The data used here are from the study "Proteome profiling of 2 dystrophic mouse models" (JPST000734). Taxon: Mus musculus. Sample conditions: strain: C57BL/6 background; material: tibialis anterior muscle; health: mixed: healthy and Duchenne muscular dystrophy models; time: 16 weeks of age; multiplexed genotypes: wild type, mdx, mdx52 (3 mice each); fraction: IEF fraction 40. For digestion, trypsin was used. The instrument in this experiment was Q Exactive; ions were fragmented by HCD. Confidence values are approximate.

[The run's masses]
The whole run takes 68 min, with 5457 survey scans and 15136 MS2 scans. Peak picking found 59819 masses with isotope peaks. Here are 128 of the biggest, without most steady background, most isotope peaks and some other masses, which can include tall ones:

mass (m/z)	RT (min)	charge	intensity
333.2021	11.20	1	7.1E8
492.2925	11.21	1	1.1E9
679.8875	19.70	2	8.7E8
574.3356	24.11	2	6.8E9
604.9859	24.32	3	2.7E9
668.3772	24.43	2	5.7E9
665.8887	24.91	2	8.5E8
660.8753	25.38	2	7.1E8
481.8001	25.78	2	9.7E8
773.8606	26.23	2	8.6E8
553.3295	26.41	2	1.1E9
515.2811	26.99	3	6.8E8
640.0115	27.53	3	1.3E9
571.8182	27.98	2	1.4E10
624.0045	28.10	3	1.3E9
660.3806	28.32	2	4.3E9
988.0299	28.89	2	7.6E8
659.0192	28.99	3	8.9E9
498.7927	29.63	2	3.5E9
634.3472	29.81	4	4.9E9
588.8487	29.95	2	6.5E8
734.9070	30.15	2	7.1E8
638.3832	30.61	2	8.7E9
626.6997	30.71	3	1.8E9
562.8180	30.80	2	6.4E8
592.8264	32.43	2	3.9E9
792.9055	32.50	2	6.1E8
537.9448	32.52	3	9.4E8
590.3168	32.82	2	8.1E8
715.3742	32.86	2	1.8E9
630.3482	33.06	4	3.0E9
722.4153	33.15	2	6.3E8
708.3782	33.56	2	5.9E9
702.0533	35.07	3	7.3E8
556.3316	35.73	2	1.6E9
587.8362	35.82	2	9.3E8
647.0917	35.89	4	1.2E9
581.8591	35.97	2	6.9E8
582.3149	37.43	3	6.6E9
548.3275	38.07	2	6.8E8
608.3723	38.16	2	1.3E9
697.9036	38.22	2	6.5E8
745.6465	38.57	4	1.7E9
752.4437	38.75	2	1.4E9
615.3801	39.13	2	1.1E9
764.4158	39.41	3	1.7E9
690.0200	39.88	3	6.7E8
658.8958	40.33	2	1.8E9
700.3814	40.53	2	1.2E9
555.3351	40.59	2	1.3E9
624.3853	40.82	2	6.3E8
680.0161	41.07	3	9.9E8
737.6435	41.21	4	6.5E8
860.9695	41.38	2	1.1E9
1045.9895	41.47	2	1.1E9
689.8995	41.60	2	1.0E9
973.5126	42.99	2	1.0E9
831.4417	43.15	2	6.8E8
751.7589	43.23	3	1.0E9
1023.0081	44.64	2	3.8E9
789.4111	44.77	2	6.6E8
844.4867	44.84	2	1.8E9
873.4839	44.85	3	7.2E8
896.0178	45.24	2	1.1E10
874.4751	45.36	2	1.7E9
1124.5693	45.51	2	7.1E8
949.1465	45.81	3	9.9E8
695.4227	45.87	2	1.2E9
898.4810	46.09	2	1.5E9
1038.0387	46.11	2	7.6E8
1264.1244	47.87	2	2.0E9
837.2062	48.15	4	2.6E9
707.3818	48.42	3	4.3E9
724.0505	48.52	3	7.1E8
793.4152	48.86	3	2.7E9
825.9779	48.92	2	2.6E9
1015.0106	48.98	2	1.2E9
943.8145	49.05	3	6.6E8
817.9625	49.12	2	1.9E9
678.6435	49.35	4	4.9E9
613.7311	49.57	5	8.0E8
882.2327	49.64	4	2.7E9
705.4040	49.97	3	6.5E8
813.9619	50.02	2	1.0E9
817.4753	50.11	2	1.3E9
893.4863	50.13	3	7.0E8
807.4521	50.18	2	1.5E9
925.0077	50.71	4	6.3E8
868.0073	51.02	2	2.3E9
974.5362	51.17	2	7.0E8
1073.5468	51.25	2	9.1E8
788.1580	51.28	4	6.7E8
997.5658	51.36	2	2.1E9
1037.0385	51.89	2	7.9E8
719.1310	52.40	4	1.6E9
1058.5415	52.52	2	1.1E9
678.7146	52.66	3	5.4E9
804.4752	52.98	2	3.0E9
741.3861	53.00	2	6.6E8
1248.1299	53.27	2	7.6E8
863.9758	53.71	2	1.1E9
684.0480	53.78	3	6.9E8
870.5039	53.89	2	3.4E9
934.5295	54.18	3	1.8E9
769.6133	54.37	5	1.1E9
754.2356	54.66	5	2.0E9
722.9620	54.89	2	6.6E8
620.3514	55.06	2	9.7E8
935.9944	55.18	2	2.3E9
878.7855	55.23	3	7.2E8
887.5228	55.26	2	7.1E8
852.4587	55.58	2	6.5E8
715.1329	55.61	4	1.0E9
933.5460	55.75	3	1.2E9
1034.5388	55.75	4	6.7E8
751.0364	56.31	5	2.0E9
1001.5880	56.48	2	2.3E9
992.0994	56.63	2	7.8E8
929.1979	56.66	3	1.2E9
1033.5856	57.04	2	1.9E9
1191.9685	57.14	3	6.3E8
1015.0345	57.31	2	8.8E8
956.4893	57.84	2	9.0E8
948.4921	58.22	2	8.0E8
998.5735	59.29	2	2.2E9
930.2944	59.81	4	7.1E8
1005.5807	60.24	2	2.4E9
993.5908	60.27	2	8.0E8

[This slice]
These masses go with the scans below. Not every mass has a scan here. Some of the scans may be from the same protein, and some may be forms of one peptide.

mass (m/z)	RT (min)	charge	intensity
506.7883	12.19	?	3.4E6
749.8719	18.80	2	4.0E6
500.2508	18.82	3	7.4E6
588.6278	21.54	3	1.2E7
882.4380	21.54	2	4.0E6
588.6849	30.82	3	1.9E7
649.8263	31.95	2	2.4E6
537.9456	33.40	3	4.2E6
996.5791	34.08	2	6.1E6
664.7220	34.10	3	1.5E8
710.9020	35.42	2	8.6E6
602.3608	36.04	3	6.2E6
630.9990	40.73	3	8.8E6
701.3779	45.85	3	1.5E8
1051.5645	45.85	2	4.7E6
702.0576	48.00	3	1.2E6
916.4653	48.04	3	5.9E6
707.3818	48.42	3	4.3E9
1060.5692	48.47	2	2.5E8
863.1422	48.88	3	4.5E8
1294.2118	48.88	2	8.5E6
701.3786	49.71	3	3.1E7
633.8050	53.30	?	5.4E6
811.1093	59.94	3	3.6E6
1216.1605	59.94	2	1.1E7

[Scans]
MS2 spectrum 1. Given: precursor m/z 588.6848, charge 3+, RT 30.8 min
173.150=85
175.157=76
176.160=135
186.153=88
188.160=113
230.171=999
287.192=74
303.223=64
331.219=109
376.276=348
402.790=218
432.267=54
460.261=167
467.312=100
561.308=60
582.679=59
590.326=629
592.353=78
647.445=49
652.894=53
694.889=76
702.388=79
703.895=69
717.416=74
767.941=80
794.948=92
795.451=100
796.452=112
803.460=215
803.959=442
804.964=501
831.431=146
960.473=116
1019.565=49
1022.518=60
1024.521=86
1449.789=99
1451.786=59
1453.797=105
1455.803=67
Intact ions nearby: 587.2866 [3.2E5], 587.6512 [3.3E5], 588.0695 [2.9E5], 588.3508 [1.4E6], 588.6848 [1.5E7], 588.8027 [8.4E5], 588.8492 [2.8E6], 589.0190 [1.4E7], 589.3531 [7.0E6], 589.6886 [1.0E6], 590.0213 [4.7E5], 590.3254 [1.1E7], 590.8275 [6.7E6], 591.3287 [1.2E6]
Candidates, best first:
* [TMT6plex]-TEELEEAK[TMT6plex]K[TMT6plex]	secure
From: Myosin-1 (Myh1, Q5SX40) (or a close relative)
Peak assignments: 230.171 (intact tag) | 303.223 (a1) | 331.219 (b1) | 376.276 (y1) | 402.790 (y3(2+)) | 432.267 (a2) | 460.261 (b2) | 467.312 (y4(2+)) | 561.308 (a3) | 582.679 (precursor-H2O(3+)) | 652.894 (y7(2+)) | 694.889 (b8(2+)) | 702.388 (b4) | 717.416 (y8(2+)) | 831.431 (b5) | 960.473 (b6)

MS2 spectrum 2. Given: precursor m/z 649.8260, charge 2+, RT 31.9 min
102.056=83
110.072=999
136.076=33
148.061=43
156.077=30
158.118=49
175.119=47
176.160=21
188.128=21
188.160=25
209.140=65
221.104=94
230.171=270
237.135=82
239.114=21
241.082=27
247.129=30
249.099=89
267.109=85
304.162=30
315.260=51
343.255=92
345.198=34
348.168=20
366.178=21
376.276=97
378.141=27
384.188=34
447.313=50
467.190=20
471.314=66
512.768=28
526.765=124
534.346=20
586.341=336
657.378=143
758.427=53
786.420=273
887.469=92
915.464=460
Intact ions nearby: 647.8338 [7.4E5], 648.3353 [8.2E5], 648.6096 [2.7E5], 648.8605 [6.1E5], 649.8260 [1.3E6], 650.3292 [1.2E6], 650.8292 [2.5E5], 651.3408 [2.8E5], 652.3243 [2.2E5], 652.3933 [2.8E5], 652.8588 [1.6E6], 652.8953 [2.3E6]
Candidates, best first:
* [TMT6plex]-LQDAEEHVE	secure
From: Myosin-1 (Myh1, Q5SX40) (or a close relative)
Peak assignments: 102.056 (immonium E) | 110.072 (immonium H) | 148.061 (y1) | 209.140 (int(HV-CO)) | 230.171 (intact tag) | 237.135 (int(HV)) | 239.114 (int(EH-CO)) | 247.129 (y2) | 249.099 (int(EH-H2O)) | 267.109 (int(EH)) | 315.260 (a1) | 343.255 (b1) | 366.178 (y3-H2O) | 384.188 (y3) | 467.190 (int(AEEH)) | 471.314 (b2) | 526.765 (b7(2+)) | 586.341 (b3) | 657.378 (b4) | 758.427 (a5) | 786.420 (b5) | 887.469 (a6) | 915.464 (b6)

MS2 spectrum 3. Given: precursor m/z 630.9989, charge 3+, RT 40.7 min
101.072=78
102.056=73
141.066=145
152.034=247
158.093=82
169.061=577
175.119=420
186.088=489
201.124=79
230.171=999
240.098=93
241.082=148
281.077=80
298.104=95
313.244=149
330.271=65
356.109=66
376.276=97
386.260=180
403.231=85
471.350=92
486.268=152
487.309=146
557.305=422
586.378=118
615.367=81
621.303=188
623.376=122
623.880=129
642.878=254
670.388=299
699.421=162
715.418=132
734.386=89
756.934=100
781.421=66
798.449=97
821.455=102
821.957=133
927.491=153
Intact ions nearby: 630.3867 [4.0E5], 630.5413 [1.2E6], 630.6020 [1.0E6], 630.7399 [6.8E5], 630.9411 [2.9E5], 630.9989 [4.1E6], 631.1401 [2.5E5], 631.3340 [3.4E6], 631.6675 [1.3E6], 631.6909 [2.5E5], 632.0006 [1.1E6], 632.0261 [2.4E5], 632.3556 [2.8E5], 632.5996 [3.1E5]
Candidates, best first:
* GQEDLK[TMT6plex]EQLAM[Oxidation]VER	favoured
From: Myosin-1 (Myh1, Q5SX40) (or a close relative), if the peptide is right
Peak assignments: 101.072 (immonium Q) | 102.056 (immonium E) | 158.093 (a2) | 169.061 (b2-NH3) | 175.119 (y1) | 186.088 (b2) | 230.171 (intact tag) | 298.104 (b3-NH3) | 403.231 (y3) | 486.268 (y4-CH4SO) | 557.305 (y5-CH4SO) | 586.378 (int(DLK[TMT6plex])) | 615.367 (int(K[TMT6plex]EQ)) | 621.303 (y5) | 670.388 (y6-CH4SO) | 715.418 (int(EDLK[TMT6plex])) | 734.386 (y6) | 798.449 (y7-CH4SO) | 927.491 (y8-CH4SO)

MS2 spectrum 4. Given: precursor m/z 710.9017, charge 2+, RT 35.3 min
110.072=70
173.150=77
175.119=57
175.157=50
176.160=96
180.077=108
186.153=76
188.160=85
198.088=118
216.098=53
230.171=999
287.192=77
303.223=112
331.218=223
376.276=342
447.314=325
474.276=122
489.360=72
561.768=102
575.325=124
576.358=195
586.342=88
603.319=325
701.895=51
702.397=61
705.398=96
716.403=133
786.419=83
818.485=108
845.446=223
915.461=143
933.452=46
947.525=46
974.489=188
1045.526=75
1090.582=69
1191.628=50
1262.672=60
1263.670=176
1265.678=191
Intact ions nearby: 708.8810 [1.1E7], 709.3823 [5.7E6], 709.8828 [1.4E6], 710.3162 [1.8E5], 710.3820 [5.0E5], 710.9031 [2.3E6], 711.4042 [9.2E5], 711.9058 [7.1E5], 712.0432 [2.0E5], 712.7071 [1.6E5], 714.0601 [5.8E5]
Candidates, best first:
* [TMT6plex]-TE[Methyl]ELEEAK[TMT6plex]	probable
From: Myosin-1 (Myh1, Q5SX40) (or a close relative)
Peak assignments: 230.171 (intact tag) | 303.223 (a1) | 331.218 (b1) | 376.276 (y1) | 447.314 (y2) | 474.276 (b2) | 575.325 (a3) | 576.358 (y3) | 603.319 (b3) | 701.895 (precursor-H2O(2+)) | 702.397 (precursor-H2O(2+) M+1) | 705.398 (y4) | 716.403 (b4) | 818.485 (y5) | 845.446 (b5) | 947.525 (y6) | 974.489 (b6) | 1045.526 (b7) | 1090.582 (y7)

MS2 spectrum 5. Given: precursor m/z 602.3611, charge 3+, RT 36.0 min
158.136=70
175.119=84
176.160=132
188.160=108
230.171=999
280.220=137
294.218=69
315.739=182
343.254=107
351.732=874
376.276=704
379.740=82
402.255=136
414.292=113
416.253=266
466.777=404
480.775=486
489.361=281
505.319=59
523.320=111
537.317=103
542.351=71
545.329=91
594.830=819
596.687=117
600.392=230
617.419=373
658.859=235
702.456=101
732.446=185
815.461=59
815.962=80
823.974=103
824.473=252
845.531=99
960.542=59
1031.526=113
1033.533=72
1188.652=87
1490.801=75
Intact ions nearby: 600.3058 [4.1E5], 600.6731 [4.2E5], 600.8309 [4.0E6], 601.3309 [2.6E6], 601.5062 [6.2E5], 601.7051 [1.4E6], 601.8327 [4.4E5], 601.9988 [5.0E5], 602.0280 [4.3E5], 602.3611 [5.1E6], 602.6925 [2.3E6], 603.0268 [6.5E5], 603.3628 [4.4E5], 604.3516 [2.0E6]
Candidates, best first:
* [TMT6plex]-K[TMT6plex]DEEIDQLK[TMT6plex]	secure
From: Myosin-1 (Myh1, Q5SX40) (or a close relative)
Peak assignments: 230.171 (intact tag) | 294.218 (b1(2+)) | 351.732 (b2(2+)) | 376.276 (y1) | 416.253 (b3(2+)) | 480.775 (b4(2+)) | 489.361 (y2) | 537.317 (b5(2+)) | 594.830 (b6(2+)) | 596.687 (precursor-NH3(3+)) | 600.392 (y3-NH3) | 617.419 (y3) | 658.859 (b7(2+)) | 702.456 (b2) | 732.446 (y4) | 845.531 (y5) | 960.542 (b4) | 1188.652 (b6)

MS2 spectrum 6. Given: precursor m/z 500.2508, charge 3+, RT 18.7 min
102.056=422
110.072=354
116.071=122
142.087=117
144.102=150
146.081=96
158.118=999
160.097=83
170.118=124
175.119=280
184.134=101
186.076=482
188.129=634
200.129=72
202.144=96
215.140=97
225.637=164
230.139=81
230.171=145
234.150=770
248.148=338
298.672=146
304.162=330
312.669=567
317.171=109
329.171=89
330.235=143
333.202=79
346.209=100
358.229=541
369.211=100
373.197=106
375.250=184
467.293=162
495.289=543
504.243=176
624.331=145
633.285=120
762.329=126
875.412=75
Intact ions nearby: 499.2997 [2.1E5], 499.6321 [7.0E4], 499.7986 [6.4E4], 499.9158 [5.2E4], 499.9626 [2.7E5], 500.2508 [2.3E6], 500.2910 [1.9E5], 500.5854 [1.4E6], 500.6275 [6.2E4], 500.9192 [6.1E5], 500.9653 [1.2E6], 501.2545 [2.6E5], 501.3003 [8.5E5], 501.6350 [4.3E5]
Candidates, best first:
* [TMT6plex]-QHELEEAEER	secure
From: Myosin-1 (Myh1, Q5SX40) (or a close relative)
Peak assignments: 102.056 (immonium E) | 110.072 (immonium H) | 175.119 (y1) | 230.171 (intact tag) | 248.148 (b2(2+)) | 304.162 (y2) | 312.669 (b3(2+)) | 330.235 (a1) | 358.229 (b1) | 369.211 (b4(2+)) | 467.293 (a2) | 495.289 (b2) | 504.243 (y4) | 624.331 (b3) | 633.285 (y5) | 762.329 (y6) | 875.412 (y7)

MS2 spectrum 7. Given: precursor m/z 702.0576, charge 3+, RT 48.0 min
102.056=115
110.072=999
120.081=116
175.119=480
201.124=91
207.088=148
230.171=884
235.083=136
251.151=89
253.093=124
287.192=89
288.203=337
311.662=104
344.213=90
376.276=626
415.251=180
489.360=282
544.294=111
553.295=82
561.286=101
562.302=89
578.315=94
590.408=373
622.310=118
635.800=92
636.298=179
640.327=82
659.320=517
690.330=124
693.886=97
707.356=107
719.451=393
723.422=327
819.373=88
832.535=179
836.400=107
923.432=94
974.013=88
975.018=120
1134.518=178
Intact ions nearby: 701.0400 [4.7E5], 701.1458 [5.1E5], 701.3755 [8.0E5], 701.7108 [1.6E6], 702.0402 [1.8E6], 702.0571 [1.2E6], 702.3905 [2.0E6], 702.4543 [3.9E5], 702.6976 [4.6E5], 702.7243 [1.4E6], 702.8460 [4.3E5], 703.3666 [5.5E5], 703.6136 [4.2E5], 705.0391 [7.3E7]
Candidates, best first:
* [TMT6plex]-GQEDLK[TMT6plex]EQLAMVER	probable
From: Myosin-1 (Myh1, Q5SX40) (or a close relative)
Peak assignments: 102.056 (immonium E) | 175.119 (y1) | 230.171 (intact tag) | 287.192 (b1) | 415.251 (b2) | 544.294 (b3) | 659.320 (b4) | 693.886 (b8(2+)) | 723.422 (y10(2+))

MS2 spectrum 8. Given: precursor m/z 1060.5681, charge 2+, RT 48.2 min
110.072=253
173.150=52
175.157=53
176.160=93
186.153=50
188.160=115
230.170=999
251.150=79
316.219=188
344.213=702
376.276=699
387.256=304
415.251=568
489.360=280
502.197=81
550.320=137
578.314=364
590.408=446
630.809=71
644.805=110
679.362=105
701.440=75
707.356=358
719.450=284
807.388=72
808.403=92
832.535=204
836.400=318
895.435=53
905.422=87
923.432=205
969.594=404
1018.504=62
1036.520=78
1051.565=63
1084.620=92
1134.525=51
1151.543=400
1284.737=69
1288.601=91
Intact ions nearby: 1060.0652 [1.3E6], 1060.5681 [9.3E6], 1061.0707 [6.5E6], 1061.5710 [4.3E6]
Candidates, best first:
* [TMT6plex]-NAYEESLDHLETLK[TMT6plex]	secure
From: Myosin-1 (Myh1, Q5SX40)
Peak assignments: 110.072 (immonium H) | 230.170 (intact tag) | 251.150 (int(HL)) | 316.219 (a1) | 344.213 (b1) | 376.276 (y1) | 387.256 (a2) | 415.251 (b2) | 489.360 (y2) | 550.320 (a3) | 578.314 (b3) | 590.408 (y3) | 644.805 (b9(2+)) | 679.362 (a4) | 701.440 (y4-H2O) | 707.356 (b4) | 719.450 (y4) | 807.388 (b12-H2O(2+)) | 808.403 (a5) | 832.535 (y5) | 836.400 (b5) | 895.435 (a6) | 905.422 (b6-H2O) | 923.432 (b6) | 969.594 (y6) | 1018.504 (b7-H2O) | 1036.520 (b7) | 1051.565 (precursor-H2O(2+)) | 1084.620 (y7) | 1134.525 (b8-NH3) | 1151.543 (b8) | 1284.737 (y9) | 1288.601 (b9)

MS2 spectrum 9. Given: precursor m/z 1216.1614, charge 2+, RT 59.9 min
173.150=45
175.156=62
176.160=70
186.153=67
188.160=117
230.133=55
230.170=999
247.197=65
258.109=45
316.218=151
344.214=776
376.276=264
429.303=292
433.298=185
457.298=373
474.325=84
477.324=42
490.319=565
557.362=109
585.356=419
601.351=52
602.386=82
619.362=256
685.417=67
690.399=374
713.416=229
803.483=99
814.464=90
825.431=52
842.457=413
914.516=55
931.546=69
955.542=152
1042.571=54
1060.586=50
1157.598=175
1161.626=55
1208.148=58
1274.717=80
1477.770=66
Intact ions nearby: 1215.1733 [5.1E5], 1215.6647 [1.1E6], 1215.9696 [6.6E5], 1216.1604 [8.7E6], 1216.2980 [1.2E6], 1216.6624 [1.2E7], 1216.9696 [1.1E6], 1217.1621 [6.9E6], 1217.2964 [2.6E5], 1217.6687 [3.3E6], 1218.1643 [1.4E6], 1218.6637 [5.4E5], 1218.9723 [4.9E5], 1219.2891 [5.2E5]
Candidates, best first:
* [TMT6plex]-NLQQEISDLTEQIAEGGK[TMT6plex]	secure
From: Myosin-1 (Myh1, Q5SX40) (or a close relative)
Peak assignments: 230.170 (intact tag) | 258.109 (int(QE)) | 316.218 (a1) | 344.214 (b1) | 376.276 (y1) | 429.303 (a2) | 433.298 (y2) | 457.298 (b2) | 490.319 (y3) | 557.362 (a3) | 585.356 (b3) | 601.351 (y4-H2O) | 619.362 (y4) | 685.417 (a4) | 690.399 (y5) | 713.416 (b4) | 803.483 (y6) | 814.464 (a5) | 825.431 (b5-NH3) | 842.457 (b5) | 914.516 (y7-NH3) | 931.546 (y7) | 955.542 (b6) | 1042.571 (b7) | 1060.586 (y8) | 1157.598 (b8) | 1161.626 (y9) | 1274.717 (y10)

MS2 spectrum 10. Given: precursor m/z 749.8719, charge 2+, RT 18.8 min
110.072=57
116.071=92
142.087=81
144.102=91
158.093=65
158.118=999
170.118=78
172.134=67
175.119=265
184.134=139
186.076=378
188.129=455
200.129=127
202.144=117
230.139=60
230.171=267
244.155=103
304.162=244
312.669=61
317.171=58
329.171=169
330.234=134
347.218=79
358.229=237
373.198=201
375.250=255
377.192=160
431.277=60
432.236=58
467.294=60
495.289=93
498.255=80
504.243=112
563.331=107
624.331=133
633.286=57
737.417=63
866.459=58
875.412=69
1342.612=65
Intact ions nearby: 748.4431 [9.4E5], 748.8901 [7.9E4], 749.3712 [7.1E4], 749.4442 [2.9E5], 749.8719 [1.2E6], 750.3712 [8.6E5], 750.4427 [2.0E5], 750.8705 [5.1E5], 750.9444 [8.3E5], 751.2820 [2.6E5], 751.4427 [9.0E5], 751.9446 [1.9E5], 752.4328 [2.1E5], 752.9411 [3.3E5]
The same neutral mass as scan 6, in a different charge state and at about the same time. The peaks in common include scan 6's b1, b2, b3, y1, y2, y4, y5 and y7.
Candidates, best first:
* [TMT6plex]-QHELEEAEER	secure
From: Myosin-1 (Myh1, Q5SX40) (or a close relative)
Peak assignments: 110.072 (immonium H) | 158.093 (y1-NH3) | 175.119 (y1) | 230.171 (intact tag) | 304.162 (y2) | 330.234 (a1) | 358.229 (b1) | 467.294 (a2) | 495.289 (b2) | 498.255 (b6(2+)) | 504.243 (y4) | 624.331 (b3) | 633.286 (y5) | 737.417 (b4) | 866.459 (b5) | 875.412 (y7)

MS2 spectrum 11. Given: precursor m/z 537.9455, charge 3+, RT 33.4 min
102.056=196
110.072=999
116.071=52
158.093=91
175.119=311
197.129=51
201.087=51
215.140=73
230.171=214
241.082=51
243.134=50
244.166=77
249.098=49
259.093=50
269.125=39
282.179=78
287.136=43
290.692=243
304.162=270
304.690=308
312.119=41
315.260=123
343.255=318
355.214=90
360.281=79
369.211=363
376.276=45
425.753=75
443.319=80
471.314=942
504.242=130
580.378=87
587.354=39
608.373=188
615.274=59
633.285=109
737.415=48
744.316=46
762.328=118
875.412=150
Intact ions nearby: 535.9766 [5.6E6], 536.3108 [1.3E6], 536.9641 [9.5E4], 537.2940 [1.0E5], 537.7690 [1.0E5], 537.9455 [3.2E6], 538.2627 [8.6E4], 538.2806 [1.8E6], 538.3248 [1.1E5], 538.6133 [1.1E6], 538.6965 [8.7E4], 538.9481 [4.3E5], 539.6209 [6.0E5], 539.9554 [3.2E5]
Candidates, best first:
* [TMT6plex]-IQHELEEAEER	uncertain
* [TMT6plex]-LQHELEEAEER	uncertain
These differ only by I and L, which have the same mass.
From: Myosin-1 (Myh1, Q5SX40) (or a close relative)
Peak assignments, assuming the first: 102.056 (immonium E) | 110.072 (immonium H) | 158.093 (y1-NH3) | 175.119 (y1) | 201.087 (int(EA)) | 215.140 (int(EL-CO)) | 230.171 (intact tag) | 241.082 (int(EE-H2O)) | 243.134 (int(EL)) | 259.093 (int(EE)) | 287.136 (y2-NH3) | 304.162 (y2) | 304.690 (b3(2+)) | 315.260 (a1) | 343.255 (b1) | 369.211 (b4(2+)) | 425.753 (b5(2+)) | 443.319 (a2) | 471.314 (b2) | 504.242 (y4) | 580.378 (a3) | 608.373 (b3) | 615.274 (y5-H2O) | 633.285 (y5) | 737.415 (b4) | 744.316 (y6-H2O) | 762.328 (y6) | 875.412 (y7)

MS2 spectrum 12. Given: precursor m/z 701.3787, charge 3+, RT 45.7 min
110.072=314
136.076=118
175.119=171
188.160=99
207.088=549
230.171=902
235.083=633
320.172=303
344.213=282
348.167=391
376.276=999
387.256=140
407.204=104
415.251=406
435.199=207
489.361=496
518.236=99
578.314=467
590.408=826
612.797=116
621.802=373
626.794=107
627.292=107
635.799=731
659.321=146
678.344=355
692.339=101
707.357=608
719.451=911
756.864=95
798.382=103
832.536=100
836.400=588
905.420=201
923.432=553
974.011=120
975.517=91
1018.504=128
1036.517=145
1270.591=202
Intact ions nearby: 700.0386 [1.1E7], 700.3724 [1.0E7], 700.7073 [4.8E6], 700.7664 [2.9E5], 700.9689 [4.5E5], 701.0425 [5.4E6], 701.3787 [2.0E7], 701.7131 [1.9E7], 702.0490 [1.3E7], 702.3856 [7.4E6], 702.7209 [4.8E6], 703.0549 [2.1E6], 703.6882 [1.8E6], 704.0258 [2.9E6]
Against scan 8, the neutral mass is about 18.01 Da lighter. The peaks in common include scan 8's b5, b6, b7, y1, y2, y3, y4 and y5. Shifted by that mass, divided by the ion's charge: scan 8's b9 to 1270.591, b9(2+) to 635.799.
Candidates, best first:
* [TMT6plex]-NAYEESLD[Dehydrated]HLETLK[TMT6plex]	probable
From: Myosin-1 (Myh1, Q5SX40)
Peak assignments: 110.072 (immonium H) | 136.076 (immonium Y) | 207.088 (int(D[Dehydrated]H-CO)) | 230.171 (intact tag) | 235.083 (int(D[Dehydrated]H)) | 344.213 (b1) | 348.167 (int(LD[Dehydrated]H)) | 376.276 (y1) | 387.256 (a2) | 415.251 (b2) | 435.199 (int(SLD[Dehydrated]H)) | 489.361 (y2) | 578.314 (b3) | 590.408 (y3) | 626.794 (b9-H2O(2+)) | 627.292 (b9-NH3(2+)) | 635.799 (b9(2+)) | 692.339 (b10(2+)) | 707.357 (b4) | 719.451 (y4) | 756.864 (b11(2+)) | 798.382 (b12-H2O(2+)) | 832.536 (y5) | 836.400 (b5) | 905.420 (b6-H2O) | 923.432 (b6) | 1018.504 (b7-H2O) | 1036.517 (b7) | 1270.591 (b9)

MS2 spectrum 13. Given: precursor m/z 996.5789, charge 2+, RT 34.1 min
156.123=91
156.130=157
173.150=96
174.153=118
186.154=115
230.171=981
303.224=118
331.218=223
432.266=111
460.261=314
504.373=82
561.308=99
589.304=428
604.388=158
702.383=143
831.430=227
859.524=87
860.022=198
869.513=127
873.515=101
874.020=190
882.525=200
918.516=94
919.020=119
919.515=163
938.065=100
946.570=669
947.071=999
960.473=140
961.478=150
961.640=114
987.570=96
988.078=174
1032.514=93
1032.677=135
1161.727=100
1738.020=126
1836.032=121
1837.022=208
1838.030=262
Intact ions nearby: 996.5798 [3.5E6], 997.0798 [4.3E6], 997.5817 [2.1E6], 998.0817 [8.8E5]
Against scan 1, the neutral mass is about 228.11 Da heavier. The peaks in common include scan 1's b1, b2, b4, b5 and b6. Moved by the same mass: that scan's y1 to 604.388 (y2 here).
Candidates, best first:
* [TMT6plex]-TEELEEAK[TMT6plex]K[Succinyl]K[TMT6plex]	probable
From: Myosin-1 (Myh1, Q5SX40) (or a close relative)
Peak assignments: 230.171 (intact tag) | 303.224 (a1) | 331.218 (b1) | 432.266 (a2) | 460.261 (b2) | 561.308 (a3) | 589.304 (b3) | 604.388 (y2) | 702.383 (b4) | 831.430 (b5) | 960.473 (b6) | 961.478 (b6 M+1) | 961.640 (y3) | 987.570 (precursor-H2O(2+)) | 988.078 (precursor-H2O(2+) M+1) | 1032.677 (y4) | 1161.727 (y5)

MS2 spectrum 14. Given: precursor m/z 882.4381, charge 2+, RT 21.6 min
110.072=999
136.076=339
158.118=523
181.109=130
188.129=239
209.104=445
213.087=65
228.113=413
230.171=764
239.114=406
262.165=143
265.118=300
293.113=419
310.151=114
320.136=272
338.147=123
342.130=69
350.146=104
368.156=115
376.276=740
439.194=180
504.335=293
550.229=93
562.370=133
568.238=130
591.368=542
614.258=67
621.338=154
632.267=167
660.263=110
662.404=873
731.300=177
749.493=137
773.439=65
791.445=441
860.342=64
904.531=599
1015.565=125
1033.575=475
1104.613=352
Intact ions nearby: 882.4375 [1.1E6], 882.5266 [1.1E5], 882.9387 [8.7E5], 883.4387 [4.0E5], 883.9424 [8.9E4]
Candidates, best first:
* YEETHAELEASQK[TMT6plex]	secure
From: Myosin-1 (Myh1, Q5SX40) (or a close relative)
Peak assignments: 110.072 (immonium H) | 136.076 (immonium Y) | 181.109 (int(HA-CO)) | 209.104 (int(HA)) | 230.171 (intact tag) | 239.114 (int(TH)) | 265.118 (a2) | 293.113 (b2) | 310.151 (int(THA)) | 320.136 (int(HAE-H2O)) | 338.147 (int(HAE)) | 350.146 (int(ETH-H2O)) | 368.156 (int(ETH)) | 376.276 (y1) | 439.194 (int(ETHA)) | 504.335 (y2) | 591.368 (y3) | 621.338 (y9(2+)) | 632.267 (a5) | 660.263 (b5) | 662.404 (y4) | 731.300 (b6) | 773.439 (y5-H2O) | 791.445 (y5) | 860.342 (b7) | 904.531 (y6) | 1015.565 (y7-H2O) | 1033.575 (y7) | 1104.613 (y8)

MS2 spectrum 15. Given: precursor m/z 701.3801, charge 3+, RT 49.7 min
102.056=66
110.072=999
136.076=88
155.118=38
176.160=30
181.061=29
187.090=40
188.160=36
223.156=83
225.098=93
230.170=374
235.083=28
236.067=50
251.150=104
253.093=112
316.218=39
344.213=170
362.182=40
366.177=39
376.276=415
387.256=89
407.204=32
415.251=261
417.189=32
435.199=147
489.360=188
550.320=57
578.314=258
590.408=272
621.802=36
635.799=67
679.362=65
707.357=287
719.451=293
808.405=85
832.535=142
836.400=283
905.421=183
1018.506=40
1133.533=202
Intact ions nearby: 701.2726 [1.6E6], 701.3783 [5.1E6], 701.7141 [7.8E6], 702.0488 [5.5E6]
The same precursor as scan 12, but 4 min later. A modification may sit on another residue here, which would move the fragments between the two sites. Shared peaks include that scan's b4, b5, b9(2+), y1, y2, y3, y4 and y5.
Candidates, best first:
* [TMT6plex]-NAYEES[Dehydrated]LDHLETLK[TMT6plex]	uncertain
* [TMT6plex]-NAYEESLD[Dehydrated]HLETLK[TMT6plex]	outside chance
Same sequence; the site is what is uncertain.
From: Myosin-1 (Myh1, Q5SX40)
Peak assignments, assuming the first: 102.056 (immonium E) | 110.072 (immonium H) | 136.076 (immonium Y) | 223.156 (int(HL-CO)) | 225.098 (int(DH-CO)) | 230.170 (intact tag) | 251.150 (int(HL)) | 253.093 (int(DH)) | 316.218 (a1) | 344.213 (b1) | 366.177 (int(LDH)) | 376.276 (y1) | 387.256 (a2) | 415.251 (b2) | 435.199 (int(S[Dehydrated]LDH)) | 489.360 (y2) | 550.320 (a3) | 578.314 (b3) | 590.408 (y3) | 635.799 (b9(2+)) | 679.362 (a4) | 707.357 (b4) | 719.451 (y4) | 808.405 (a5) | 832.535 (y5) | 836.400 (b5) | 905.421 (b6) | 1018.506 (b7) | 1133.533 (b8)

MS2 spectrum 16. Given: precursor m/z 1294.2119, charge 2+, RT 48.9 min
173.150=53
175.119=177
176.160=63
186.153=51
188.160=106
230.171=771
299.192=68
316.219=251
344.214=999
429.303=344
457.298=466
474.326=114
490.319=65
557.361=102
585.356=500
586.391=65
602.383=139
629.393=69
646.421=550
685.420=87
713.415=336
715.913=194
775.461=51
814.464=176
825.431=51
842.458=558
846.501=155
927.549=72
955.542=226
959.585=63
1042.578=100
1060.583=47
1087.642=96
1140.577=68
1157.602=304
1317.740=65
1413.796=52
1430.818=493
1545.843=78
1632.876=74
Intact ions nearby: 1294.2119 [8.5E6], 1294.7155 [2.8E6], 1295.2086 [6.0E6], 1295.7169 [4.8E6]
Relative to scan 9, the neutral mass is about 156.10 Da heavier. The peaks in common include scan 9's b1, b2, b3, b4, b5, b6, b7 and b8. Shifted by that mass: that scan's y3 to 646.421 (y4 here), y4 to 775.461 (y5 here), y5 to 846.501 (y6 here), y6 to 959.585 (y7 here), y7 to 1087.642 (y8 here).
Candidates, best first:
* [TMT6plex]-NLQQEISDLTEQIAEGGK[TMT6plex]R	secure
From: Myosin-1 (Myh1, Q5SX40) (or a close relative)
Peak assignments: 175.119 (y1) | 230.171 (intact tag) | 316.219 (a1) | 344.214 (b1) | 429.303 (a2) | 457.298 (b2) | 557.361 (a3) | 585.356 (b3) | 629.393 (y4-NH3) | 646.421 (y4) | 685.420 (a4) | 713.415 (b4) | 715.913 (y11(2+)) | 775.461 (y5) | 814.464 (a5) | 825.431 (b5-NH3) | 842.458 (b5) | 846.501 (y6) | 927.549 (a6) | 955.542 (b6) | 959.585 (y7) | 1042.578 (b7) | 1087.642 (y8) | 1140.577 (b8-NH3) | 1157.602 (b8) | 1317.740 (y10) | 1413.796 (y11-NH3) | 1430.818 (y11) | 1545.843 (y12) | 1632.876 (y13)

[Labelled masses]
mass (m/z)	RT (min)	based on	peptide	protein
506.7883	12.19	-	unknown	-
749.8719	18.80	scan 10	[TMT6plex]-QHELEEAEER	Myh1 (or a close relative)
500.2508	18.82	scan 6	[TMT6plex]-QHELEEAEER	Myh1 (or a close relative)
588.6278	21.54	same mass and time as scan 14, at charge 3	YEETHAELEASQK[TMT6plex]	Myh1 (or a close relative)
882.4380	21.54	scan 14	YEETHAELEASQK[TMT6plex]	Myh1 (or a close relative)
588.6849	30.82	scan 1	[TMT6plex]-TEELEEAK[TMT6plex]K[TMT6plex]	Myh1 (or a close relative)
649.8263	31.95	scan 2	[TMT6plex]-LQDAEEHVE	Myh1 (or a close relative)
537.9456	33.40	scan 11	[TMT6plex]-IQHELEEAEER (I or L uncertain)	Myh1 (or a close relative)
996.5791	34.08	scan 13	[TMT6plex]-TEELEEAK[TMT6plex]K[Succinyl]K[TMT6plex]	Myh1 (or a close relative)
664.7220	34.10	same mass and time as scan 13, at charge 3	[TMT6plex]-TEELEEAK[TMT6plex]K[Succinyl]K[TMT6plex]	Myh1 (or a close relative)
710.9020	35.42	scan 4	[TMT6plex]-TE[Methyl]ELEEAK[TMT6plex]	Myh1 (or a close relative)
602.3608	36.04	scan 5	[TMT6plex]-K[TMT6plex]DEEIDQLK[TMT6plex]	Myh1 (or a close relative)
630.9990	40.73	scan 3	GQEDLK[TMT6plex]EQLAM[Oxidation]VER (uncertain)	Myh1 (or a close relative), if the peptide is right
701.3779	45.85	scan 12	[TMT6plex]-NAYEESLD[Dehydrated]HLETLK[TMT6plex]	Myh1
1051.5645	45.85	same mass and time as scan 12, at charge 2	[TMT6plex]-NAYEESLD[Dehydrated]HLETLK[TMT6plex]	Myh1
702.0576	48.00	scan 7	[TMT6plex]-GQEDLK[TMT6plex]EQLAMVER	Myh1 (or a close relative)
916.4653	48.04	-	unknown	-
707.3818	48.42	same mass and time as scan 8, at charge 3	[TMT6plex]-NAYEESLDHLETLK[TMT6plex]	Myh1
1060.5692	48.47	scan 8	[TMT6plex]-NAYEESLDHLETLK[TMT6plex]	Myh1
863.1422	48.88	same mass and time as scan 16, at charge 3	[TMT6plex]-NLQQEISDLTEQIAEGGK[TMT6plex]R	Myh1 (or a close relative)
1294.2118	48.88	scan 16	[TMT6plex]-NLQQEISDLTEQIAEGGK[TMT6plex]R	Myh1 (or a close relative)
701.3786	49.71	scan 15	[TMT6plex]-NAYEES[Dehydrated]LDHLETLK[TMT6plex] (site uncertain)	Myh1
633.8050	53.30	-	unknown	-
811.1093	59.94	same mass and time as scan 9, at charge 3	[TMT6plex]-NLQQEISDLTEQIAEGGK[TMT6plex]	Myh1 (or a close relative)
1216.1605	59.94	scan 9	[TMT6plex]-NLQQEISDLTEQIAEGGK[TMT6plex]	Myh1 (or a close relative)

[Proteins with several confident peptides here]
- Scans 1, 2, 4, 5, 6, 7, 8, 9, 10, 11, 12, 13, 14, 15 and 16: 12 peptides of Myosin-1 (Myh1, Q5SX40). These scans cover residues 1390-1399, 1404-1412, 1467-1479, 1493-1506, 1511-1529, 1586-1594, 1670-1683 and 1906-1916 of its 1942 residues. 11 of the peptides could also come from a close relative. Scan 3 may belong here too.